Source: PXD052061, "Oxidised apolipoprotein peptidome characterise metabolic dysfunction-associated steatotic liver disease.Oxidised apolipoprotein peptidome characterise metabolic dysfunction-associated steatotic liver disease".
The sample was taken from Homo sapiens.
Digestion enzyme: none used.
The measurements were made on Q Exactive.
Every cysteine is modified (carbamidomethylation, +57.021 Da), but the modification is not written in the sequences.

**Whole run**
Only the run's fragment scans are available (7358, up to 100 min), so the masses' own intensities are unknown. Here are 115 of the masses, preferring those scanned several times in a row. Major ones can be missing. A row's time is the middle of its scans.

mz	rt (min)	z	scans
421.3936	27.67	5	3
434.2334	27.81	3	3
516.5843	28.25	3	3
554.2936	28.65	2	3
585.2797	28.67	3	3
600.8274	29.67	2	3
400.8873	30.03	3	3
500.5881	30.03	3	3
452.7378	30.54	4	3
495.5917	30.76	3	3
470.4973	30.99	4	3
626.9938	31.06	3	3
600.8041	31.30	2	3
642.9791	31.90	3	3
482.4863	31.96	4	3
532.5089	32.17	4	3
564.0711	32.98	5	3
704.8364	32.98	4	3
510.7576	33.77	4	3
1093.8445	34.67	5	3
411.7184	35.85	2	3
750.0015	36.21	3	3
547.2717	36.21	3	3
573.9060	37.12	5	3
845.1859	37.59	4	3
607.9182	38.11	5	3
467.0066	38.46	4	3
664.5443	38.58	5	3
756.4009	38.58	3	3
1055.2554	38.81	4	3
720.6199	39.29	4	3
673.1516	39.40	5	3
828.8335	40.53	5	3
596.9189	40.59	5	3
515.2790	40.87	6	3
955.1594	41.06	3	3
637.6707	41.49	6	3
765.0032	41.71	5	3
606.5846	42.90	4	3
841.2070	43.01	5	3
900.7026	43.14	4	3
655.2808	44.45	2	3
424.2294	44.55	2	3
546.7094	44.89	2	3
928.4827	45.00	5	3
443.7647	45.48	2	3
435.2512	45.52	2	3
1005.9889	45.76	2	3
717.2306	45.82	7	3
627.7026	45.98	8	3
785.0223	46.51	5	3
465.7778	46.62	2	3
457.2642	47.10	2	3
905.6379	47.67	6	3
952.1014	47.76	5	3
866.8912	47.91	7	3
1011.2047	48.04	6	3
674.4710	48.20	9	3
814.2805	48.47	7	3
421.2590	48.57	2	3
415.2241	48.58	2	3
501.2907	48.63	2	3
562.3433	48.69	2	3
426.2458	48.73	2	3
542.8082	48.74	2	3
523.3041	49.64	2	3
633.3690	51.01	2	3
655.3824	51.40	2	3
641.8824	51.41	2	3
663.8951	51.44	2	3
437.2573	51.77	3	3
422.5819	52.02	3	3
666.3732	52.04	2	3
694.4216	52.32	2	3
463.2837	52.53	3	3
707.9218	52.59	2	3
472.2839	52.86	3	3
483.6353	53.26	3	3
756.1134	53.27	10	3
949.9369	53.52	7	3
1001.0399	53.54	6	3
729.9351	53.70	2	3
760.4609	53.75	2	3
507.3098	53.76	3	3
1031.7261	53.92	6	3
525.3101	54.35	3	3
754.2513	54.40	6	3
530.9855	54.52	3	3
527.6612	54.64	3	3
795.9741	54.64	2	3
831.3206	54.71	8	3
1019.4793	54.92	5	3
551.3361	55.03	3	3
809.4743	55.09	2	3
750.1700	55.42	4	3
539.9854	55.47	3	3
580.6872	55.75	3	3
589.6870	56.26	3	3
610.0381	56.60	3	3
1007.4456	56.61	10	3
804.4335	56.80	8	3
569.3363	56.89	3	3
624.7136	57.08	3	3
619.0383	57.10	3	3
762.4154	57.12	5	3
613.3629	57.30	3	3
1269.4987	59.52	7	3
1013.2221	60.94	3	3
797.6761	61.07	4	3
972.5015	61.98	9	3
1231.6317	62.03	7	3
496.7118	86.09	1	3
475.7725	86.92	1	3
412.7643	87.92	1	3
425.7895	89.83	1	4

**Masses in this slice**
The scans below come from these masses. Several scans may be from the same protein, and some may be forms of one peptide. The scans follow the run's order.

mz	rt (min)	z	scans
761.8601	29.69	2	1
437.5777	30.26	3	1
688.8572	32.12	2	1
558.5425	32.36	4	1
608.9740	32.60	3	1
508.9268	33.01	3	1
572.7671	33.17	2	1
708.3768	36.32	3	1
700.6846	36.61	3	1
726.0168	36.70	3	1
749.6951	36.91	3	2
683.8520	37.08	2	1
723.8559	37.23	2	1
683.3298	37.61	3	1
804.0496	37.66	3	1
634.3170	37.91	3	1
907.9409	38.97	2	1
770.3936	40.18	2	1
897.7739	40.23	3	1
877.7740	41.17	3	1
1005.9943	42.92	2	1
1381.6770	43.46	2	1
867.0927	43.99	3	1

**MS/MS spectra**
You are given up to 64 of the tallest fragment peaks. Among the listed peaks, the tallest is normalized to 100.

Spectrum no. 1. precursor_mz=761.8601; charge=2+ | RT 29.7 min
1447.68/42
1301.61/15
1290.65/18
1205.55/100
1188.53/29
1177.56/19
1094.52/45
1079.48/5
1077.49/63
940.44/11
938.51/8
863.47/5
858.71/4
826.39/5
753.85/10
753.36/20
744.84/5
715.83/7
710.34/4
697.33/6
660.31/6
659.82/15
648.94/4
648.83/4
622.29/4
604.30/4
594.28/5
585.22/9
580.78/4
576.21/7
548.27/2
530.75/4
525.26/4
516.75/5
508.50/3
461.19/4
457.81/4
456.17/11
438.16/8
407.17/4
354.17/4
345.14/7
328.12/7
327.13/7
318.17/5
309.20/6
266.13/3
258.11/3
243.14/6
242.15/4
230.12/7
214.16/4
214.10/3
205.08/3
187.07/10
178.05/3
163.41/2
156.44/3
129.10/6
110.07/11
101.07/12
Peak assignments: 205.08: y2, 318.17: y3, 697.33: y6, 938.51: y8, 648.83: y11++, 328.12: b3, 456.17: b4, 585.22: b5, 826.39: b7, 940.44: b8, 1077.49: b9, 1205.55: b10, 659.82: b11++, 1447.68: b12, 187.07: y2-H2O, 438.16: b4-H2O, 1188.53: b10-NH3, 594.28: b10-H2O++, 1301.61: b11-NH3, 715.83: b12-NH3++, 1177.56: a10, 753.36: precursor-NH3++, 214.16: internal QL-CO, 230.12: internal TQ, 242.15: internal QL, 243.14: internal LE, 258.11: internal QE, 327.13: internal DTQ-H2O, 345.14: internal DTQ, 101.07: immonium Q, 110.07: immonium H
Top hit: [-17.0265]-QDTQEKLNHQLEG
P(correct): 0.99
Protein: Apolipoprotein A-IV (APOA4, P06727)

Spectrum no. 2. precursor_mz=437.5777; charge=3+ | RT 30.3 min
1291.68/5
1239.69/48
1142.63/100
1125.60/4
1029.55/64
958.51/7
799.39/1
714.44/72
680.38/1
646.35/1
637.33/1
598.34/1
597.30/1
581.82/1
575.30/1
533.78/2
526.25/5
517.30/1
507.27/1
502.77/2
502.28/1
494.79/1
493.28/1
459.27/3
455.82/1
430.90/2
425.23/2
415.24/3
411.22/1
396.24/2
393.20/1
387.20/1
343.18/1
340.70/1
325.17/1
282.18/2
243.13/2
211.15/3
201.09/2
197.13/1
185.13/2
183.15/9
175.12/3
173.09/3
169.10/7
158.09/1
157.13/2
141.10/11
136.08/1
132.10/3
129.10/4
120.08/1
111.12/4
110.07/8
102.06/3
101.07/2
Peak assignments: 175.12: y1, 459.27: y4, 714.44: y6, 415.24: y7++, 958.51: y8, 1029.55: y9, 1142.63: y10, 1239.69: y11, 169.10: b2, 282.18: b3, 158.09: y1-NH3, 598.34: y5-NH3, 1125.60: y10-NH3, 141.10: a2, 157.13: internal LA-CO, 173.09: internal AE-CO, 183.15: internal PL-CO, 185.13: internal LA, 201.09: internal AE, 211.15: internal PL, 411.22: internal PLAE, 526.25: internal PLAED, 102.06: immonium E
Top hit: APLAEDVRGNLR
P(correct): 0.99
Protein: Apolipoprotein A-IV (APOA4, P06727)

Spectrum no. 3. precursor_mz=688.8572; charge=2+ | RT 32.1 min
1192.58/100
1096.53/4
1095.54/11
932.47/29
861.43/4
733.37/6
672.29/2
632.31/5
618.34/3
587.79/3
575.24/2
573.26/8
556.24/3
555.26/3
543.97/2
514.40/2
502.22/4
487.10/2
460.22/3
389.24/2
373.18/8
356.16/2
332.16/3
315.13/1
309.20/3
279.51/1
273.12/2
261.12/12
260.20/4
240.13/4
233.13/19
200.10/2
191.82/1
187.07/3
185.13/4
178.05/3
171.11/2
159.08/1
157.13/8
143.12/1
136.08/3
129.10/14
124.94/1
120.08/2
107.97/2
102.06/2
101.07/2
Peak assignments: 260.20: y2, 389.24: y3, 618.34: y5, 733.37: y6, 861.43: y7, 932.47: y8, 1095.54: y9, 1192.58: y10, 632.31: y11++, 185.13: b2, 587.79: y10-H2O++, 157.13: a2, 200.10: internal AQ, 233.13: internal PY-CO, 261.12: internal PY, 315.13: internal AQD, 332.16: internal APY, 460.22: internal PYAQ, 575.24: internal PYAQD, 101.07: immonium Q, 102.06: immonium E, 136.08: immonium Y
Top hit: LAPYAQDTQEKL
P(correct): 0.99
Protein: Apolipoprotein A-IV (APOA4, P06727)

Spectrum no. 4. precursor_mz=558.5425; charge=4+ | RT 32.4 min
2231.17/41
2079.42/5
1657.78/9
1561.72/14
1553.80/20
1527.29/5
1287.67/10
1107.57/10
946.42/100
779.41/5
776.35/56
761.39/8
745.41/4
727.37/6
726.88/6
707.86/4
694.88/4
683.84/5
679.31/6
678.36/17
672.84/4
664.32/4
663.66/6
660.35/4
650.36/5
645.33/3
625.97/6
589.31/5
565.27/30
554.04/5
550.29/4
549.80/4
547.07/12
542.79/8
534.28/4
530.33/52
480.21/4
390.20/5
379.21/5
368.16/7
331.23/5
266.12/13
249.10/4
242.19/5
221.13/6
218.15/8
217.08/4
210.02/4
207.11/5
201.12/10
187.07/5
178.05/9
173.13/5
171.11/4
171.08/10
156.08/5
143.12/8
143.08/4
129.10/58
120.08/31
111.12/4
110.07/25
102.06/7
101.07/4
Peak assignments: 218.15: y2, 331.23: y3, 589.31: y5, 660.35: y6, 726.88: y12++, 1553.80: y13, 266.12: b2, 379.21: b3, 565.27: b5, 678.36: b6, 779.41: b7, 390.20: b7++, 201.12: y2-NH3, 1287.67: y11-H2O, 694.88: y12-CH4SO++, 249.10: b2-NH3, 761.39: b7-H2O, 650.36: a6, 554.04: precursor-H2O++++, 101.07: immonium Q, 102.06: immonium E, 110.07: immonium H, 120.08: immonium F
Top hit: HQLEGLTFQM[+15.9949]KKNAEELKA
P(correct): 0.99
Protein: Apolipoprotein A-IV (APOA4, P06727)

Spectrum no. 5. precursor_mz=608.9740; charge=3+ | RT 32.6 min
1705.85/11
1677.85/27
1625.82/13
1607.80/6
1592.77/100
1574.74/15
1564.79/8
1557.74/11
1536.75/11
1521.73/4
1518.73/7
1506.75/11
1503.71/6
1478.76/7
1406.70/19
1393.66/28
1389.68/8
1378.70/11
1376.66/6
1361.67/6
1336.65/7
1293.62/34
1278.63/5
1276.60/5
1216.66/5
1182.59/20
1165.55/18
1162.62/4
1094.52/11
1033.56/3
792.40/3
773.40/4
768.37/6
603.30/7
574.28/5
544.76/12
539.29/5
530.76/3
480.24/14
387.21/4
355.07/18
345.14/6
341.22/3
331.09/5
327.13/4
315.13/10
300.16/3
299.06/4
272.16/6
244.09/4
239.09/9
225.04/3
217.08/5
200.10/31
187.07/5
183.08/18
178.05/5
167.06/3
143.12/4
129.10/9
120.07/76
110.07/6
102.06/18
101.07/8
Peak assignments: 120.07: y1, 1625.82: y14, 200.10: b2, 315.13: b3, 1165.55: b10, 1293.62: b11, 1406.70: b12, 1592.77: b14, 1705.85: b15, 102.06: y1-H2O, 272.16: y3-H2O, 1607.80: y14-H2O, 183.08: b2-NH3, 574.28: b10-H2O++, 1276.60: b11-NH3, 1389.68: b12-NH3, 1518.73: b13-NH3, 1677.85: a15, 603.30: precursor-NH3+++, 187.07: internal EG, 217.08: internal DT, 244.09: internal QD, 300.16: internal LEG, 327.13: internal QDT-H2O, 345.14: internal QDT, 101.07: immonium Q, 110.07: immonium H
Top hit: AQDTQEKLNHQLEGLT
P(correct): 0.99
Protein: Apolipoprotein A-IV (APOA4, P06727)

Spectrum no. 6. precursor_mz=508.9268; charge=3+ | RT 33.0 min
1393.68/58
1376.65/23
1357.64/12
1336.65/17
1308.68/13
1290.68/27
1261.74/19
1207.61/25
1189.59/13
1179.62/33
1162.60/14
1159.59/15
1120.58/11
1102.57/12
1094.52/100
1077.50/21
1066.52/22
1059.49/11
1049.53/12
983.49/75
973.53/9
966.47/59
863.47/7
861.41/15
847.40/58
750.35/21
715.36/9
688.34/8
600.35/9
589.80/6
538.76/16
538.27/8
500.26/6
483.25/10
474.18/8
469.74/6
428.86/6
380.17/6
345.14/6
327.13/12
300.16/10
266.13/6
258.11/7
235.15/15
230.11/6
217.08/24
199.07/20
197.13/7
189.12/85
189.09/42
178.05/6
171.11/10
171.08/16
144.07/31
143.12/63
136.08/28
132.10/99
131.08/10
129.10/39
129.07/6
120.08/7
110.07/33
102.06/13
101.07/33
Peak assignments: 132.10: y1, 189.12: y2, 1308.68: y11, 217.08: b2, 345.14: b3, 474.18: b4, 715.36: b6, 966.47: b8, 1094.52: b9, 1207.61: b10, 1336.65: b11, 1393.68: b12, 171.11: y2-H2O, 300.16: y3-H2O, 1290.68: y11-H2O, 199.07: b2-H2O, 327.13: b3-H2O, 1077.50: b9-NH3, 538.76: b9-H2O++, 1189.59: b10-H2O, 1376.65: b12-NH3, 688.34: b12-H2O++, 189.09: a2, 1179.62: a10, 230.11: internal TQ, 258.11: internal QE, 266.13: internal HQ, 380.17: internal NHQ, 101.07: immonium Q, 102.06: immonium E, 110.07: immonium H
Top hit: DTQEKLNHQLEGL
P(correct): 0.99
Protein: Apolipoprotein A-IV (APOA4, P06727)

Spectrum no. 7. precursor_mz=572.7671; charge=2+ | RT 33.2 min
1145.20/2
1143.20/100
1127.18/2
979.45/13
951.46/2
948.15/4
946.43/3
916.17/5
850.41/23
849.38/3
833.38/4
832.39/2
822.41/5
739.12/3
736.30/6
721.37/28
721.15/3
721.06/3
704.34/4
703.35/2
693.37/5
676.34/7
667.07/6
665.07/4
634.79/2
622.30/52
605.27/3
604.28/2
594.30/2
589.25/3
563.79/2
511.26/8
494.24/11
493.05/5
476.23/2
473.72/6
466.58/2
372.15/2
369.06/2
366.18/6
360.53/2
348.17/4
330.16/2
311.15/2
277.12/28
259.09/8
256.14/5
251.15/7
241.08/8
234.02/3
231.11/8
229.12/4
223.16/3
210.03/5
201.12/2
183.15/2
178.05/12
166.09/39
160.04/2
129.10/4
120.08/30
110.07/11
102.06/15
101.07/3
Peak assignments: 166.09: y1, 251.15: b2, 366.18: b3, 494.24: b4, 622.30: b5, 721.37: b6, 850.41: b7, 979.45: b8, 277.12: y2-H2O, 348.17: b3-H2O, 476.23: b4-H2O, 604.28: b5-H2O, 605.27: b5-NH3, 703.35: b6-H2O, 704.34: b6-NH3, 832.39: b7-H2O, 833.38: b7-NH3, 223.16: a2, 594.30: a5, 693.37: a6, 822.41: a7, 951.46: a8, 201.12: internal LD-CO, 229.12: internal LD, 241.08: internal EE-H2O, 259.09: internal EE, 372.15: internal DQQ, 101.07: immonium Q, 102.06: immonium E, 110.07: immonium H, 120.08: immonium F
Top hit: HLDQQVEEF
P(correct): 0.98
Protein: Apolipoprotein A-IV (APOA4, P06727)

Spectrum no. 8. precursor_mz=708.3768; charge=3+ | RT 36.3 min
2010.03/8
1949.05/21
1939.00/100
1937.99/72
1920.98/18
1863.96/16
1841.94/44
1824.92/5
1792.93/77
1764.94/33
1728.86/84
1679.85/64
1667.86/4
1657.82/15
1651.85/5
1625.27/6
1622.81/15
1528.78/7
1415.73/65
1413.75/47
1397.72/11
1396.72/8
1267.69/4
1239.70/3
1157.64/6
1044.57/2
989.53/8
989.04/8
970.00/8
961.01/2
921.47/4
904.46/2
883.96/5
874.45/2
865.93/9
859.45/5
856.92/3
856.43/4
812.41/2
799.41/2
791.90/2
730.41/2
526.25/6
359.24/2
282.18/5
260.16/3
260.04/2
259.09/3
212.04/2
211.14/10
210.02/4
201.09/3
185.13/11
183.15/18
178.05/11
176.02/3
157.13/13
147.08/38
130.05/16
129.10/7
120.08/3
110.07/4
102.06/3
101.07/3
Peak assignments: 147.08: y1, 260.16: y2, 1413.75: y13, 1528.78: y14, 1657.82: y15, 1728.86: y16, 1841.94: y17, 921.47: y17++, 1939.00: y18, 970.00: y18++, 2010.03: y19, 185.13: b2, 282.18: b3, 1863.96: b18, 130.05: y1-NH3, 856.43: y8-H2O, 1396.72: y13-NH3, 1824.92: y17-NH3, 1920.98: y18-H2O, 157.13: a2, 183.15: internal PL-CO, 201.09: internal AE, 211.14: internal PL, 526.25: internal PLAED, 101.07: immonium Q, 102.06: immonium E, 1397.72: y13-NH3 iso1
Top hit: LAPLAEDVRGNLRGNTEGLQ
P(correct): 0.99
Protein: Apolipoprotein A-IV (APOA4, P06727)

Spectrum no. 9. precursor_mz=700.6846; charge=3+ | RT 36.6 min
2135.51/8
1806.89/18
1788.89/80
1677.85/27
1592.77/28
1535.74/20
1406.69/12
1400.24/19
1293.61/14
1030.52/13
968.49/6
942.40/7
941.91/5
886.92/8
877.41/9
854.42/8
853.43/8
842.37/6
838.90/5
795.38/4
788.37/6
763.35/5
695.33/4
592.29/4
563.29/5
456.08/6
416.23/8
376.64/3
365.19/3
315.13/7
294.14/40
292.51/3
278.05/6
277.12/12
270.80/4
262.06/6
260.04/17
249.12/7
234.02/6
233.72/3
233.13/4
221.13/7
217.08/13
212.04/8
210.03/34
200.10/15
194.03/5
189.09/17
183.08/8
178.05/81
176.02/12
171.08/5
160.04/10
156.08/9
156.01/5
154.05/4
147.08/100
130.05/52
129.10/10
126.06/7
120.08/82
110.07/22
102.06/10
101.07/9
Compared with scan 5, this peptide measures about 275.13 Da heavier. Shared peaks include scan 5's b2, b3, b11, b12 and b14.
Peak assignments: 147.08: y1, 294.14: y2, 200.10: b2, 315.13: b3, 1293.61: b11, 1406.69: b12, 1535.74: b13, 1592.77: b14, 853.43: b15++, 1806.89: b16, 130.05: y1-NH3, 277.12: y2-NH3, 183.08: b2-NH3, 695.33: b12-NH3++, 788.37: b14-NH3++, 1788.89: b16-H2O, 189.09: internal DT-CO, 217.08: internal DT, 221.13: internal TF-CO, 249.12: internal TF, 101.07: immonium Q, 102.06: immonium E, 110.07: immonium H, 120.08: immonium F
Top hit: AQDTQEKLNHQLEGLTFQ
P(correct): 0.99
Protein: Apolipoprotein A-IV (APOA4, P06727)

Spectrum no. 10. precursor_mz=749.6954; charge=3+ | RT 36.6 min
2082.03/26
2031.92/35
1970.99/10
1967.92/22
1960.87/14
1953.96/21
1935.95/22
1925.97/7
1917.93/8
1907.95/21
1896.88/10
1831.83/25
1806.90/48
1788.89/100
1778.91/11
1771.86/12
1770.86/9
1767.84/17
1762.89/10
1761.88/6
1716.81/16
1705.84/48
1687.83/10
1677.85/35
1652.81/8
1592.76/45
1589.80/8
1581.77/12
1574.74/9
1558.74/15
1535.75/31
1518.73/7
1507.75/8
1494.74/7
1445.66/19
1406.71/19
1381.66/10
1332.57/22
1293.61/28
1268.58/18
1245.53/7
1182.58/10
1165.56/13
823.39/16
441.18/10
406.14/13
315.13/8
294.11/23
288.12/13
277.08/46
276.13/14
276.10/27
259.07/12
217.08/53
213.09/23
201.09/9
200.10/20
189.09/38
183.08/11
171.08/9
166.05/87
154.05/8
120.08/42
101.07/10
Against scan 9, this peptide measures about 147.03 Da heavier. Shared peaks include that scan's b2, b3, b11, b12, b13, b14 and b16. Moved by the same mass: that scan's y1 to 294.11 (y2 here), y2 to 441.18 (y3 here).
Peak assignments: 166.05: y1, 294.11: y2, 441.18: y3, 200.10: b2, 315.13: b3, 1165.56: b10, 1293.61: b11, 1406.71: b12, 1535.75: b13, 1592.76: b14, 1705.84: b15, 1806.90: b16, 1953.96: b17, 2082.03: b18, 276.10: y2-H2O, 277.08: y2-NH3, 183.08: b2-NH3, 1518.73: b13-NH3, 1574.74: b14-H2O, 1687.83: b15-H2O, 1788.89: b16-H2O, 1935.95: b17-H2O, 1507.75: a13, 1677.85: a15, 1778.91: a16, 1925.97: a17, 189.09: internal DT-CO, 217.08: internal DT, 276.13: internal FQ, 101.07: immonium Q, 120.08: immonium F
Top hit: AQDTQEKLNHQLEGLTFQM[+15.9949]
P(correct): 0.99
Protein: Apolipoprotein A-IV (APOA4, P06727)

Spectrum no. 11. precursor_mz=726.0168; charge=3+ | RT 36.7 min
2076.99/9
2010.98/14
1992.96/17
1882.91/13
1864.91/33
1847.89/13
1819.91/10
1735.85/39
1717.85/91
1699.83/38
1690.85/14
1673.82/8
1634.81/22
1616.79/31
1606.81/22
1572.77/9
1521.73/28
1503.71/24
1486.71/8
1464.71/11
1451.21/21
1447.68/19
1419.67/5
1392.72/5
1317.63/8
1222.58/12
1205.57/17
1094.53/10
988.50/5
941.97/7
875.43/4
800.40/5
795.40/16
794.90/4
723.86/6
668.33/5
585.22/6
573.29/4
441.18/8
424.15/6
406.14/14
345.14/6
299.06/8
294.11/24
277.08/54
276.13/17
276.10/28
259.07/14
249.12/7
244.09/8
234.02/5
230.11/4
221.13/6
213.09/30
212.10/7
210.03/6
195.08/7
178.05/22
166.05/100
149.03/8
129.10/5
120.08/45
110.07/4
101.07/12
Relative to scan 10, the neutral mass is about 71.04 Da lighter. Recurring here: scan 10's y1, y2 and y3. Shifted by that mass: scan 10's b3 to 244.09 (b2 here), b10 to 1094.53 (b9 here), b11 to 1222.58 (b10 here), b13 to 1464.71 (b12 here), b14 to 1521.73 (b13 here).
Peak assignments: 166.05: y1, 294.11: y2, 441.18: y3, 723.86: y12++, 244.09: b2, 345.14: b3, 1094.53: b9, 1222.58: b10, 668.33: b11++, 1464.71: b12, 1521.73: b13, 1634.81: b14, 1735.85: b15, 1882.91: b16, 941.97: b16++, 2010.98: b17, 230.11: y2-CH4SO, 276.10: y2-H2O, 277.08: y2-NH3, 424.15: y3-NH3, 585.22: b5-NH3, 1447.68: b12-NH3, 1503.71: b13-H2O, 1616.79: b14-H2O, 1717.85: b15-H2O, 1864.91: b16-H2O, 1992.96: b17-H2O, 1606.81: a14, 221.13: internal TF-CO, 249.12: internal TF, 276.13: internal FQ, 110.07: immonium H, 120.08: immonium F
Top hit: QDTQEKLNHQLEGLTFQM[+15.9949]
P(correct): 0.99
Protein: Apolipoprotein A-IV (APOA4, P06727)

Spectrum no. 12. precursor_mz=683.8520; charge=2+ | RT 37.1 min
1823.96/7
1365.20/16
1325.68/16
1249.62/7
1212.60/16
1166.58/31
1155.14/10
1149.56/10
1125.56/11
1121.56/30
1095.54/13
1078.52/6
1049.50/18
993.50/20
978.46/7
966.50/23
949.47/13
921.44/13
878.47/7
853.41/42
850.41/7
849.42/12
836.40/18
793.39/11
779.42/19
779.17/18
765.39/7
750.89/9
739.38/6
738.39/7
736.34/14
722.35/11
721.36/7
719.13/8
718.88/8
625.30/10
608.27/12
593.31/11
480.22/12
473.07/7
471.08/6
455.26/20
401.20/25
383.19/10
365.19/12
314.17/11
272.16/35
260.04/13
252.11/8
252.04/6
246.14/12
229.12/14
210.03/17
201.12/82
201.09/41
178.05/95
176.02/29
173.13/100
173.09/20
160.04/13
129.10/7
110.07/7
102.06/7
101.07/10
Peak assignments: 246.14: y2, 739.38: y6, 853.41: y8, 966.50: y9, 1095.54: y10, 1166.58: y11, 201.12: b2, 272.16: b3, 401.20: b4, 765.39: b8, 878.47: b9, 993.50: b10, 1121.56: b11, 1249.62: b12, 229.12: y2-NH3, 721.36: y6-H2O, 722.35: y6-NH3, 836.40: y8-NH3, 949.47: y9-NH3, 1078.52: y10-NH3, 1149.56: y11-NH3, 173.13: a2, 173.09: internal AE-CO, 201.09: internal AE, 252.11: internal GGH, 314.17: internal LAE, 365.19: internal LGGH, 102.06: immonium E, 110.07: immonium H
Top hit: SLAELGGHLDQQV
P(correct): 0.99
Protein: Apolipoprotein A-IV (APOA4, P06727)

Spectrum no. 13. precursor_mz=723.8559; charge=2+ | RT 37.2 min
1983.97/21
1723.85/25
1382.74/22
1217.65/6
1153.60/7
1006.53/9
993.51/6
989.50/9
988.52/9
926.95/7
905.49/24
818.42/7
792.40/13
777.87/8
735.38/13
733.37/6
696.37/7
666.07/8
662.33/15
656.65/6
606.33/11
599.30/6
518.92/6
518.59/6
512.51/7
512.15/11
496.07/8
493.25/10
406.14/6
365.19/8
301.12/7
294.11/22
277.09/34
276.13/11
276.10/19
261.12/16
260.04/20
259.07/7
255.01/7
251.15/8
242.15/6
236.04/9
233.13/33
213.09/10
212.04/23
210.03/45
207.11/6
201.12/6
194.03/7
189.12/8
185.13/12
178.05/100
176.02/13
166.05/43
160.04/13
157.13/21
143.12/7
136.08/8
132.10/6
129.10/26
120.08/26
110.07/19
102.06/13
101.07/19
Against scan 11, the neutral mass is about 729.33 Da lighter. Shared peaks include scan 11's y1 and y2. Moved by the same mass: scan 11's b9 to 365.19 (b3 here), b10 to 493.25 (b4 here), b12 to 735.38 (b6 here), b13 to 792.40 (b7 here), b14 to 905.49 (b8 here).
Peak assignments: 166.05: y1, 294.11: y2, 365.19: b3, 493.25: b4, 606.33: b5, 735.38: b6, 792.40: b7, 905.49: b8, 1006.53: b9, 1153.60: b10, 276.10: y2-H2O, 277.09: y2-NH3, 988.52: b9-H2O, 989.50: b9-NH3, 101.07: immonium Q, 102.06: immonium E, 110.07: immonium H, 120.08: immonium F
Top hit: LNHQLEGLTFQM[+15.9949]
P(correct): 0.99
Protein: Apolipoprotein A-IV (APOA4, P06727)

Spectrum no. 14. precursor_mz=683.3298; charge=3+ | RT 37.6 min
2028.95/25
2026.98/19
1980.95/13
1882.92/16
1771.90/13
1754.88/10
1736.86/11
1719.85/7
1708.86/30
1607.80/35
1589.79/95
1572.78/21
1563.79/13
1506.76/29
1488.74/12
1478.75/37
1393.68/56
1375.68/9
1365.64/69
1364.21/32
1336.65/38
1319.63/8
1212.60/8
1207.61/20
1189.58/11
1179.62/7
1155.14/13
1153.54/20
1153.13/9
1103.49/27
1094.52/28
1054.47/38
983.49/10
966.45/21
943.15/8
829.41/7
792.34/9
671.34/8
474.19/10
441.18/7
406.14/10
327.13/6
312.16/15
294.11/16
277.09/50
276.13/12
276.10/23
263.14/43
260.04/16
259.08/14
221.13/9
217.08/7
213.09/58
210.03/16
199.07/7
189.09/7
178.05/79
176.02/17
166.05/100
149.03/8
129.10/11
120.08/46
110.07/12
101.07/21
Relative to scan 11, the neutral mass is about 128.06 Da lighter. Shared peaks include scan 11's y1, y2 and y3. Moved by the same mass: scan 11's b3 to 217.08 (b2 here), b10 to 1094.52 (b9 here), b12 to 1336.65 (b11 here), b13 to 1393.68 (b12 here), b14 to 1506.76 (b13 here).
Peak assignments: 166.05: y1, 294.11: y2, 441.18: y3, 217.08: b2, 474.19: b4, 829.41: b7, 1094.52: b9, 1207.61: b10, 1336.65: b11, 1393.68: b12, 1506.76: b13, 1607.80: b14, 1754.88: b15, 1882.92: b16, 276.10: y2-H2O, 277.09: y2-NH3, 199.07: b2-H2O, 327.13: b3-H2O, 1319.63: b11-NH3, 1375.68: b12-H2O, 1488.74: b13-H2O, 1589.79: b14-H2O, 1736.86: b15-H2O, 189.09: a2, 1179.62: a10, 276.13: internal FQ, 101.07: immonium Q, 110.07: immonium H, 120.08: immonium F
Top hit: DTQEKLNHQLEGLTFQM[+15.9949]
P(correct): 0.99
Protein: Apolipoprotein A-IV (APOA4, P06727)

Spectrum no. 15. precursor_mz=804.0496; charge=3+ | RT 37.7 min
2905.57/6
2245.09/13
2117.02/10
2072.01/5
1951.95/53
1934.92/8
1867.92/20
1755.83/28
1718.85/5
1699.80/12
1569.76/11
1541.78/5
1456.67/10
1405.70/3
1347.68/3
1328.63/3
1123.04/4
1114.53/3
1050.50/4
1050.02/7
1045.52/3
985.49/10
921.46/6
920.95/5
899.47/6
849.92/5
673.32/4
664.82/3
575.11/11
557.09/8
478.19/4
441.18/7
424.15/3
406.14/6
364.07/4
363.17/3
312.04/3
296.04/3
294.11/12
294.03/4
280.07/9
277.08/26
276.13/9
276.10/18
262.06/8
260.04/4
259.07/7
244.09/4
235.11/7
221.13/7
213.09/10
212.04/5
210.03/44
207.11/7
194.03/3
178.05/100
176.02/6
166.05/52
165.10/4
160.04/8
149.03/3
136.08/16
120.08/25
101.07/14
Relative to scan 10, the neutral mass is about 163.06 Da heavier. Shared peaks include scan 10's y1, y2 and y3. Shifted by that mass: that scan's b2 to 363.17 (b3 here), b3 to 478.19 (b4 here), b10 to 1328.63 (b11 here), b11 to 1456.67 (b12 here), b12 to 1569.76 (b13 here).
Peak assignments: 166.05: y1, 294.11: y2, 441.18: y3, 235.11: b2, 363.17: b3, 478.19: b4, 1328.63: b11, 664.82: b11++, 1456.67: b12, 1569.76: b13, 849.92: b14++, 1755.83: b15, 985.49: b17++, 2117.02: b18, 2245.09: b19, 1123.04: b19++, 276.10: y2-H2O, 277.08: y2-NH3, 424.15: y3-NH3, 1951.95: b17-H2O, 1050.02: b18-H2O++, 1050.50: b18-NH3++, 1114.53: b19-NH3++, 207.11: a2, 1541.78: a13, 244.09: internal QD, 276.13: internal FQ, 120.08: immonium F, 136.08: immonium Y
Top hit: YAQDTQEKLNHQLEGLTFQM[+15.9949]
P(correct): 0.99
Protein: Apolipoprotein A-IV (APOA4, P06727)

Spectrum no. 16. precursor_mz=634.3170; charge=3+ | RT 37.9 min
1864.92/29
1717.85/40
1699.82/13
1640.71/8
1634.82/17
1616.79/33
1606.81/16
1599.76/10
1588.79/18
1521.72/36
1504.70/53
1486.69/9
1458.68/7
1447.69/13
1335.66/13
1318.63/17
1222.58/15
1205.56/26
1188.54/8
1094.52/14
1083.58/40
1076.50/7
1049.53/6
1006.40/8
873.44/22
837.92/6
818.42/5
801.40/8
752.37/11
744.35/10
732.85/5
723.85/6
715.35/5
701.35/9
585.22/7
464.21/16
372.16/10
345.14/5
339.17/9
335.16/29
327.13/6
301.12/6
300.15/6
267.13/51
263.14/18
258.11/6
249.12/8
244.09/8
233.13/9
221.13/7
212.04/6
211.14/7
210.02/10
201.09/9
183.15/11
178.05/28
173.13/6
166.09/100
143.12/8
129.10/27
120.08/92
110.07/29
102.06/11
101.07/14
Relative to scan 11, this peptide measures about 275.10 Da lighter. The peaks in common include that scan's b2, b3, b9, b10, b13 and b14. Moved by the same mass: that scan's y3 to 166.09 (y1 here).
Peak assignments: 166.09: y1, 267.13: y2, 244.09: b2, 345.14: b3, 1094.52: b9, 1222.58: b10, 1335.66: b11, 732.85: b12++, 1521.72: b13, 1634.82: b14, 249.12: y2-H2O, 327.13: b3-H2O, 585.22: b5-NH3, 1076.50: b9-H2O, 1205.56: b10-NH3, 1318.63: b11-NH3, 1447.69: b12-NH3, 723.85: b12-H2O++, 1504.70: b13-NH3, 752.37: b13-H2O++, 1616.79: b14-H2O, 1717.85: b15-H2O, 101.07: a1, 1606.81: a14, 258.11: internal QE, 300.15: internal LEG, 102.06: immonium E, 110.07: immonium H, 120.08: immonium F
Top hit: QDTQEKLNHQLEGLTF
P(correct): 0.99
Protein: Apolipoprotein A-IV (APOA4, P06727)

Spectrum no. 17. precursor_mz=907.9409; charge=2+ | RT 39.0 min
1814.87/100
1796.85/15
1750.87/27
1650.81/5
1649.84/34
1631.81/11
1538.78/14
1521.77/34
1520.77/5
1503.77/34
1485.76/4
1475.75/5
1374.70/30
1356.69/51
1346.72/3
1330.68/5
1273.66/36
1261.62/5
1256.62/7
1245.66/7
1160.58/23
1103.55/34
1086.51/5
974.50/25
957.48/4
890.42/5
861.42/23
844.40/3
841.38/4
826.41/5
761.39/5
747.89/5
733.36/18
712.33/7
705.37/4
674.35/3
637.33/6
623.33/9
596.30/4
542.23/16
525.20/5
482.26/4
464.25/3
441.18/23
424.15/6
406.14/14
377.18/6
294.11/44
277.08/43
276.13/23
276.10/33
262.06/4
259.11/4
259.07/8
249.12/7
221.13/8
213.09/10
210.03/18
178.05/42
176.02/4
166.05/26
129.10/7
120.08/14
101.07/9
Against scan 14, this peptide measures about 233.10 Da lighter. Shared peaks include scan 14's y1, y2 and y3. Moved by the same mass: that scan's b7 to 596.30 (b5 here), b9 to 861.42 (b7 here), b10 to 974.50 (b8 here), b11 to 1103.55 (b9 here), b12 to 1160.58 (b10 here).
Peak assignments: 166.05: y1, 294.11: y2, 441.18: y3, 542.23: y4, 712.33: y6, 841.38: y7, 482.26: b4, 596.30: b5, 733.36: b6, 861.42: b7, 974.50: b8, 1103.55: b9, 1160.58: b10, 1273.66: b11, 637.33: b11++, 1374.70: b12, 1521.77: b13, 761.39: b13++, 1649.84: b14, 276.10: y2-H2O, 277.08: y2-NH3, 377.18: y3-CH4SO, 424.15: y3-NH3, 525.20: y4-NH3, 464.25: b4-H2O, 844.40: b7-NH3, 957.48: b8-NH3, 1086.51: b9-NH3, 1256.62: b11-NH3, 1356.69: b12-H2O, 1503.77: b13-H2O, 1631.81: b14-H2O, 213.09: a2, 705.37: a6, 1245.66: a11, 1814.87: precursor, 221.13: internal TF-CO, 249.12: internal TF, 276.13: internal FQ, 101.07: immonium Q, 120.08: immonium F
Top hit: [-17.0265]-QEKLNHQLEGLTFQM[+15.9949]
P(correct): 0.99
Protein: Apolipoprotein A-IV (APOA4, P06727)

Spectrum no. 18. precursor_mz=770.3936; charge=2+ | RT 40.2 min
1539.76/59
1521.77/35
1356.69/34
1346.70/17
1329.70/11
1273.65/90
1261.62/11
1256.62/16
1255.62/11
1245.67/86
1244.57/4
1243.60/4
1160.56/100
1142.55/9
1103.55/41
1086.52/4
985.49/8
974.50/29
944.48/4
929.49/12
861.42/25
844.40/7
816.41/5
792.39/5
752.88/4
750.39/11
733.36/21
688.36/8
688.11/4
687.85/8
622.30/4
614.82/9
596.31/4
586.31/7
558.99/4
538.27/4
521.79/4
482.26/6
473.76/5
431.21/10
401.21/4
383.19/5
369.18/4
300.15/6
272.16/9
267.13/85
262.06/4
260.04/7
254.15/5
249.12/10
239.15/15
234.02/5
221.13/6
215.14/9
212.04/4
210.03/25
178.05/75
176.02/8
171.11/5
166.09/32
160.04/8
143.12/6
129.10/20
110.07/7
Against scan 17, the neutral mass is about 275.09 Da lighter. The peaks in common include that scan's b4, b5, b6, b7, b8, b9, b10 and b11. Shifted by that mass: that scan's y3 to 166.09 (y1 here), y4 to 267.13 (y2 here).
Peak assignments: 166.09: y1, 267.13: y2, 944.48: y8, 586.31: y10++, 369.18: b3, 482.26: b4, 596.31: b5, 733.36: b6, 861.42: b7, 431.21: b7++, 974.50: b8, 1103.55: b9, 1160.56: b10, 1273.65: b11, 687.85: b12++, 249.12: y2-H2O, 844.40: b7-NH3, 1086.52: b9-NH3, 1142.55: b10-H2O, 1256.62: b11-NH3, 1356.69: b12-H2O, 143.12: internal GL-CO, 171.11: internal GL, 215.14: internal LT, 254.15: internal GLT-H2O, 272.16: internal GLT, 300.15: internal LEG, 110.07: immonium H
Top hit: [-17.0265]-QEKLNHQLEGLTF
P(correct): 0.99
Protein: Apolipoprotein A-IV (APOA4, P06727)

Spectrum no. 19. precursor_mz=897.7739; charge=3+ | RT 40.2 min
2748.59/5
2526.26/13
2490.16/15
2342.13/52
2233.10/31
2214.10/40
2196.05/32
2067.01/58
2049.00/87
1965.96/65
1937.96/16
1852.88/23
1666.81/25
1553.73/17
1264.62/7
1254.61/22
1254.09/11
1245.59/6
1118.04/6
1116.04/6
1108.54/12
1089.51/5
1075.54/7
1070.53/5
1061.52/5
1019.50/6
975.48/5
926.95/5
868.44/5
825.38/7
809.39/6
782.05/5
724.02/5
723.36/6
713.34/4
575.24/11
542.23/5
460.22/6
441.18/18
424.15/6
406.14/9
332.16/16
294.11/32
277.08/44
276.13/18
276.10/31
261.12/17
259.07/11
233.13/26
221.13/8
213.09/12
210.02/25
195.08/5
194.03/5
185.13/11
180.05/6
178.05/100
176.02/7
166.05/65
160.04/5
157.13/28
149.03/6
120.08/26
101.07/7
Compared with scan 15, the neutral mass is about 281.17 Da heavier. Shared peaks include that scan's y1, y2 and y3. Moved by the same mass: that scan's b19 to 2526.26 (b22 here).
Peak assignments: 166.05: y1, 294.11: y2, 441.18: y3, 542.23: y4, 1254.09: y21++, 185.13: b2, 1075.54: b19++, 2526.26: b22, 276.10: y2-H2O, 277.08: y2-NH3, 424.15: y3-NH3, 2490.16: y21-NH3, 2233.10: b20-H2O, 157.13: a2, 332.16: internal APY, 460.22: internal PYAQ, 575.24: internal PYAQD, 101.07: immonium Q, 120.08: immonium F
Top hit: LAPYAQDTQEKLNHQLEGLTFQM[+15.9949]
P(correct): 0.90
Protein: Apolipoprotein A-IV (APOA4, P06727)

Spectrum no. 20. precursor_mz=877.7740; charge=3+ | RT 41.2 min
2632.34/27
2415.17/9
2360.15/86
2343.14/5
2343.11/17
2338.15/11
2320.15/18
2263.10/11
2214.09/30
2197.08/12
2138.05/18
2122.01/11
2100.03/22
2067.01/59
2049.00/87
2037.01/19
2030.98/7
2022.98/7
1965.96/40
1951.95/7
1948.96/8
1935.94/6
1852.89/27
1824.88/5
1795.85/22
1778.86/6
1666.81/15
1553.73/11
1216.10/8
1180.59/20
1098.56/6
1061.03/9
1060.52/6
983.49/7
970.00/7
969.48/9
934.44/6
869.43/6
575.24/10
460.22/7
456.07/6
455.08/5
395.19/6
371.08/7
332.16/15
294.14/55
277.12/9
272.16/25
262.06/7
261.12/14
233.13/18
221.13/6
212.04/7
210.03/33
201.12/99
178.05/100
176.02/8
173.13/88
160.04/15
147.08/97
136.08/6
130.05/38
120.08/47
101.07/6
Relative to scan 9, the neutral mass is about 531.27 Da heavier. Shared peaks include that scan's y1 and y2. Shifted by that mass: that scan's b11 to 1824.88 (b16 here), b13 to 2067.01 (b18 here), b16 to 2338.15 (b21 here).
Peak assignments: 147.08: y1, 294.14: y2, 395.19: y3, 2100.03: y18, 2263.10: y19, 2360.15: y20, 1180.59: y20++, 1216.10: y21++, 201.12: b2, 272.16: b3, 1824.88: b16, 2067.01: b18, 2338.15: b21, 130.05: y1-NH3, 277.12: y2-NH3, 2343.14: y20-NH3, 2049.00: b18-H2O, 2320.15: b21-H2O, 173.13: a2, 233.13: internal PY-CO, 261.12: internal PY, 332.16: internal APY, 460.22: internal PYAQ, 575.24: internal PYAQD, 101.07: immonium Q, 120.08: immonium F, 136.08: immonium Y
Top hit: SLAPYAQDTQEKLNHQLEGLTFQ
P(correct): 0.90
Protein: Apolipoprotein A-IV (APOA4, P06727)

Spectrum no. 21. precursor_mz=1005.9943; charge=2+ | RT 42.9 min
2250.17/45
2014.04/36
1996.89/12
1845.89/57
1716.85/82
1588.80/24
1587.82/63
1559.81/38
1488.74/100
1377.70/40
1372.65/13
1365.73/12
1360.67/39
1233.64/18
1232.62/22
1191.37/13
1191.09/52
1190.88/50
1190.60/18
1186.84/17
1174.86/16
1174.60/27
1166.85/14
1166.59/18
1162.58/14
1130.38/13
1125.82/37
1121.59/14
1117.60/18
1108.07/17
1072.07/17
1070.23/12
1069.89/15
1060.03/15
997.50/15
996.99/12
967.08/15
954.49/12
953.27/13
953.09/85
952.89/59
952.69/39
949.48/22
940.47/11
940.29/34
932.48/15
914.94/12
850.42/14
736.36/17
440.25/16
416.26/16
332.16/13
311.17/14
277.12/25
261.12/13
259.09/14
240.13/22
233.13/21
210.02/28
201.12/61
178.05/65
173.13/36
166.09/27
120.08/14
Relative to scan 7, the neutral mass is about 866.45 Da heavier. The peaks in common include that scan's y1. Shifted by that mass: scan 7's b2 to 1117.60 (b11 here), b3 to 1232.62 (b12 here), b4 to 1360.67 (b13 here), b5 to 1488.74 (b14 here), b6 to 1587.82 (b15 here).
Peak assignments: 166.09: y1, 240.13: b2, 440.25: b4, 1117.60: b11, 1232.62: b12, 1360.67: b13, 1488.74: b14, 1587.82: b15, 1716.85: b16, 1845.89: b17, 277.12: y2-H2O, 850.42: b9-NH3, 736.36: b14-NH3++, 914.94: b17-NH3++, 1559.81: a15, 996.99: precursor-H2O++, 120.08: immonium F
Top hit: [-17.0265]-QKSLAELGGHLDQQVEEF
P(correct): 0.99
Protein: Apolipoprotein A-IV (APOA4, P06727)

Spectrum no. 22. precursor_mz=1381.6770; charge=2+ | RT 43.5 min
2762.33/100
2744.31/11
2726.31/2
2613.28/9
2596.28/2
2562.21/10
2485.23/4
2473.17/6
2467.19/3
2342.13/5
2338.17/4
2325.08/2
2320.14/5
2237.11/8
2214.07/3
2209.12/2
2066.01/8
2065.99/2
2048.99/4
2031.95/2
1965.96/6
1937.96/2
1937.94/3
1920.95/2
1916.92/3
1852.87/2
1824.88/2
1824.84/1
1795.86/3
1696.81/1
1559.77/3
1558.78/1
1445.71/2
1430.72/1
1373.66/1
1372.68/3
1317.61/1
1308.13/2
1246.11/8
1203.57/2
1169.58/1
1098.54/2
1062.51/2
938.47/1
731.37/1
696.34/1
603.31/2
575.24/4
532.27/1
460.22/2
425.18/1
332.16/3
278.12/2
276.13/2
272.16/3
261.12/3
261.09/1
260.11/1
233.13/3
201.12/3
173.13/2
Against scan 20, the neutral mass is about 131.04 Da heavier. The peaks in common include that scan's b2, b3, b16 and b21. Shifted by that mass, divided by the ion's charge: scan 20's y1 to 278.12 (y2 here), y2 to 425.18 (y3 here), y20++ to 1246.11 (y21++ here).
Peak assignments: 278.12: y2, 425.18: y3, 696.34: y6, 938.47: y8, 1203.57: y10, 1317.61: y11, 1430.72: y12, 1558.78: y13, 1916.92: y16, 2031.95: y17, 1246.11: y21++, 2562.21: y22, 201.12: b2, 272.16: b3, 532.27: b5, 603.31: b6, 731.37: b7, 1445.71: b13, 1559.77: b14, 1696.81: b15, 1824.88: b16, 1937.96: b17, 1062.51: b19++, 2237.11: b20, 2338.17: b21, 1169.58: b21++, 2485.23: b22, 2613.28: b23, 260.11: y2-H2O, 261.09: y2-NH3, 2214.07: y19-NH3, 2473.17: y21-H2O, 1920.95: b17-NH3, 2048.99: b18-H2O, 2320.14: b21-H2O, 2467.19: b22-H2O, 2596.28: b23-NH3, 173.13: a2, 2209.12: a20, 1372.68: precursor-H2O++, 2762.33: precursor, 233.13: internal PY-CO, 261.12: internal PY, 276.13: internal FQ, 332.16: internal APY, 460.22: internal PYAQ, 575.24: internal PYAQD
Top hit: SLAPYAQDTQEKLNHQLEGLTFQM
P(correct): 0.99
Protein: Apolipoprotein A-IV (APOA4, P06727)

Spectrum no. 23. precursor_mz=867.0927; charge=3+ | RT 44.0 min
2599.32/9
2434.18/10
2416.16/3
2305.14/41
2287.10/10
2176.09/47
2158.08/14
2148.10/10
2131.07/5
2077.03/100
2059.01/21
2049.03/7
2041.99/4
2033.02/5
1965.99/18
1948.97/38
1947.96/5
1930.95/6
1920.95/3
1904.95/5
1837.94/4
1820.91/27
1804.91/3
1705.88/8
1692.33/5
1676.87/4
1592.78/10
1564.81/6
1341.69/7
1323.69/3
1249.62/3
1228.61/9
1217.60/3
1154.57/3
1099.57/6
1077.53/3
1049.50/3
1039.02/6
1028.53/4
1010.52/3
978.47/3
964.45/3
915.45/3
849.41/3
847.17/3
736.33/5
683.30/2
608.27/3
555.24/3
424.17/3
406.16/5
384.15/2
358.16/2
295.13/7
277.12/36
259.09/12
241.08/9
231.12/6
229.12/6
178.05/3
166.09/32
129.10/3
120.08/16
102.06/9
Relative to scan 7, the neutral mass is about 1454.74 Da heavier. Shared peaks include that scan's y1. Moved by the same mass: scan 7's b2 to 1705.88 (b17 here), b3 to 1820.91 (b18 here), b4 to 1948.97 (b19 here), b5 to 2077.03 (b20 here), b6 to 2176.09 (b21 here).
Peak assignments: 166.09: y1, 295.13: y2, 424.17: y3, 915.45: b9, 1028.53: b10, 1099.57: b11, 1228.61: b12, 1341.69: b13, 1705.88: b17, 1820.91: b18, 1948.97: b19, 2077.03: b20, 1039.02: b20++, 2176.09: b21, 2305.14: b22, 2434.18: b23, 1217.60: b23++, 277.12: y2-H2O, 406.16: y3-H2O, 384.15: b4-H2O, 555.24: b6-NH3, 683.30: b7-NH3, 1010.52: b10-H2O, 1323.69: b13-H2O, 1930.95: b19-H2O, 2059.01: b20-H2O, 2158.08: b21-H2O, 2416.16: b23-H2O, 2049.03: a20, 2148.10: a21, 229.12: internal LD, 241.08: internal EE-H2O, 259.09: internal EE, 358.16: internal VEE, 102.06: immonium E, 120.08: immonium F
Top hit: GNTEGLQKSLAELGGHLDQQVEEF
P(correct): 0.99
Protein: Apolipoprotein A-IV (APOA4, P06727)

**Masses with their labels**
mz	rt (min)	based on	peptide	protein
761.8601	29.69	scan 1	[-17.0265]-QDTQEKLNHQLEG	APOA4
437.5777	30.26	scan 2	APLAEDVRGNLR	APOA4
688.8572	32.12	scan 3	LAPYAQDTQEKL	APOA4
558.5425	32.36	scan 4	HQLEGLTFQM[+15.9949]KKNAEELKA	APOA4
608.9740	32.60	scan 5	AQDTQEKLNHQLEGLT	APOA4
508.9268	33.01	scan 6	DTQEKLNHQLEGL	APOA4
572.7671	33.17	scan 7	HLDQQVEEF	APOA4
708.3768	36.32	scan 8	LAPLAEDVRGNLRGNTEGLQ	APOA4
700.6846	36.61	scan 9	AQDTQEKLNHQLEGLTFQ	APOA4
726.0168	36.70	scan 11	QDTQEKLNHQLEGLTFQM[+15.9949]	APOA4
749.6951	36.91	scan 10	AQDTQEKLNHQLEGLTFQM[+15.9949]	APOA4
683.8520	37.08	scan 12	SLAELGGHLDQQV	APOA4
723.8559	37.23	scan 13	LNHQLEGLTFQM[+15.9949]	APOA4
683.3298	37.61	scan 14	DTQEKLNHQLEGLTFQM[+15.9949]	APOA4
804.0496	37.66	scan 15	YAQDTQEKLNHQLEGLTFQM[+15.9949]	APOA4
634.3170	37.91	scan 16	QDTQEKLNHQLEGLTF	APOA4
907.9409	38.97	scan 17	[-17.0265]-QEKLNHQLEGLTFQM[+15.9949]	APOA4
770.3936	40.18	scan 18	[-17.0265]-QEKLNHQLEGLTF	APOA4
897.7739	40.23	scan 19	LAPYAQDTQEKLNHQLEGLTFQM[+15.9949]	APOA4
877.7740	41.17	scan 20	SLAPYAQDTQEKLNHQLEGLTFQ	APOA4
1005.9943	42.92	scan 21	[-17.0265]-QKSLAELGGHLDQQVEEF	APOA4
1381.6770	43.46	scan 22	SLAPYAQDTQEKLNHQLEGLTFQM	APOA4
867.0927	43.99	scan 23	GNTEGLQKSLAELGGHLDQQVEEF	APOA4

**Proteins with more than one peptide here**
- Scans 1, 2, 3, 4, 5, 6, 7, 8, 9, 10, 11, 12, 13, 14, 15, 16, 17, 18, 19, 20, 21, 22 and 23: 23 peptides of Apolipoprotein A-IV (APOA4, P06727). These scans cover residues 222-254 and 267-303 of its 396 residues.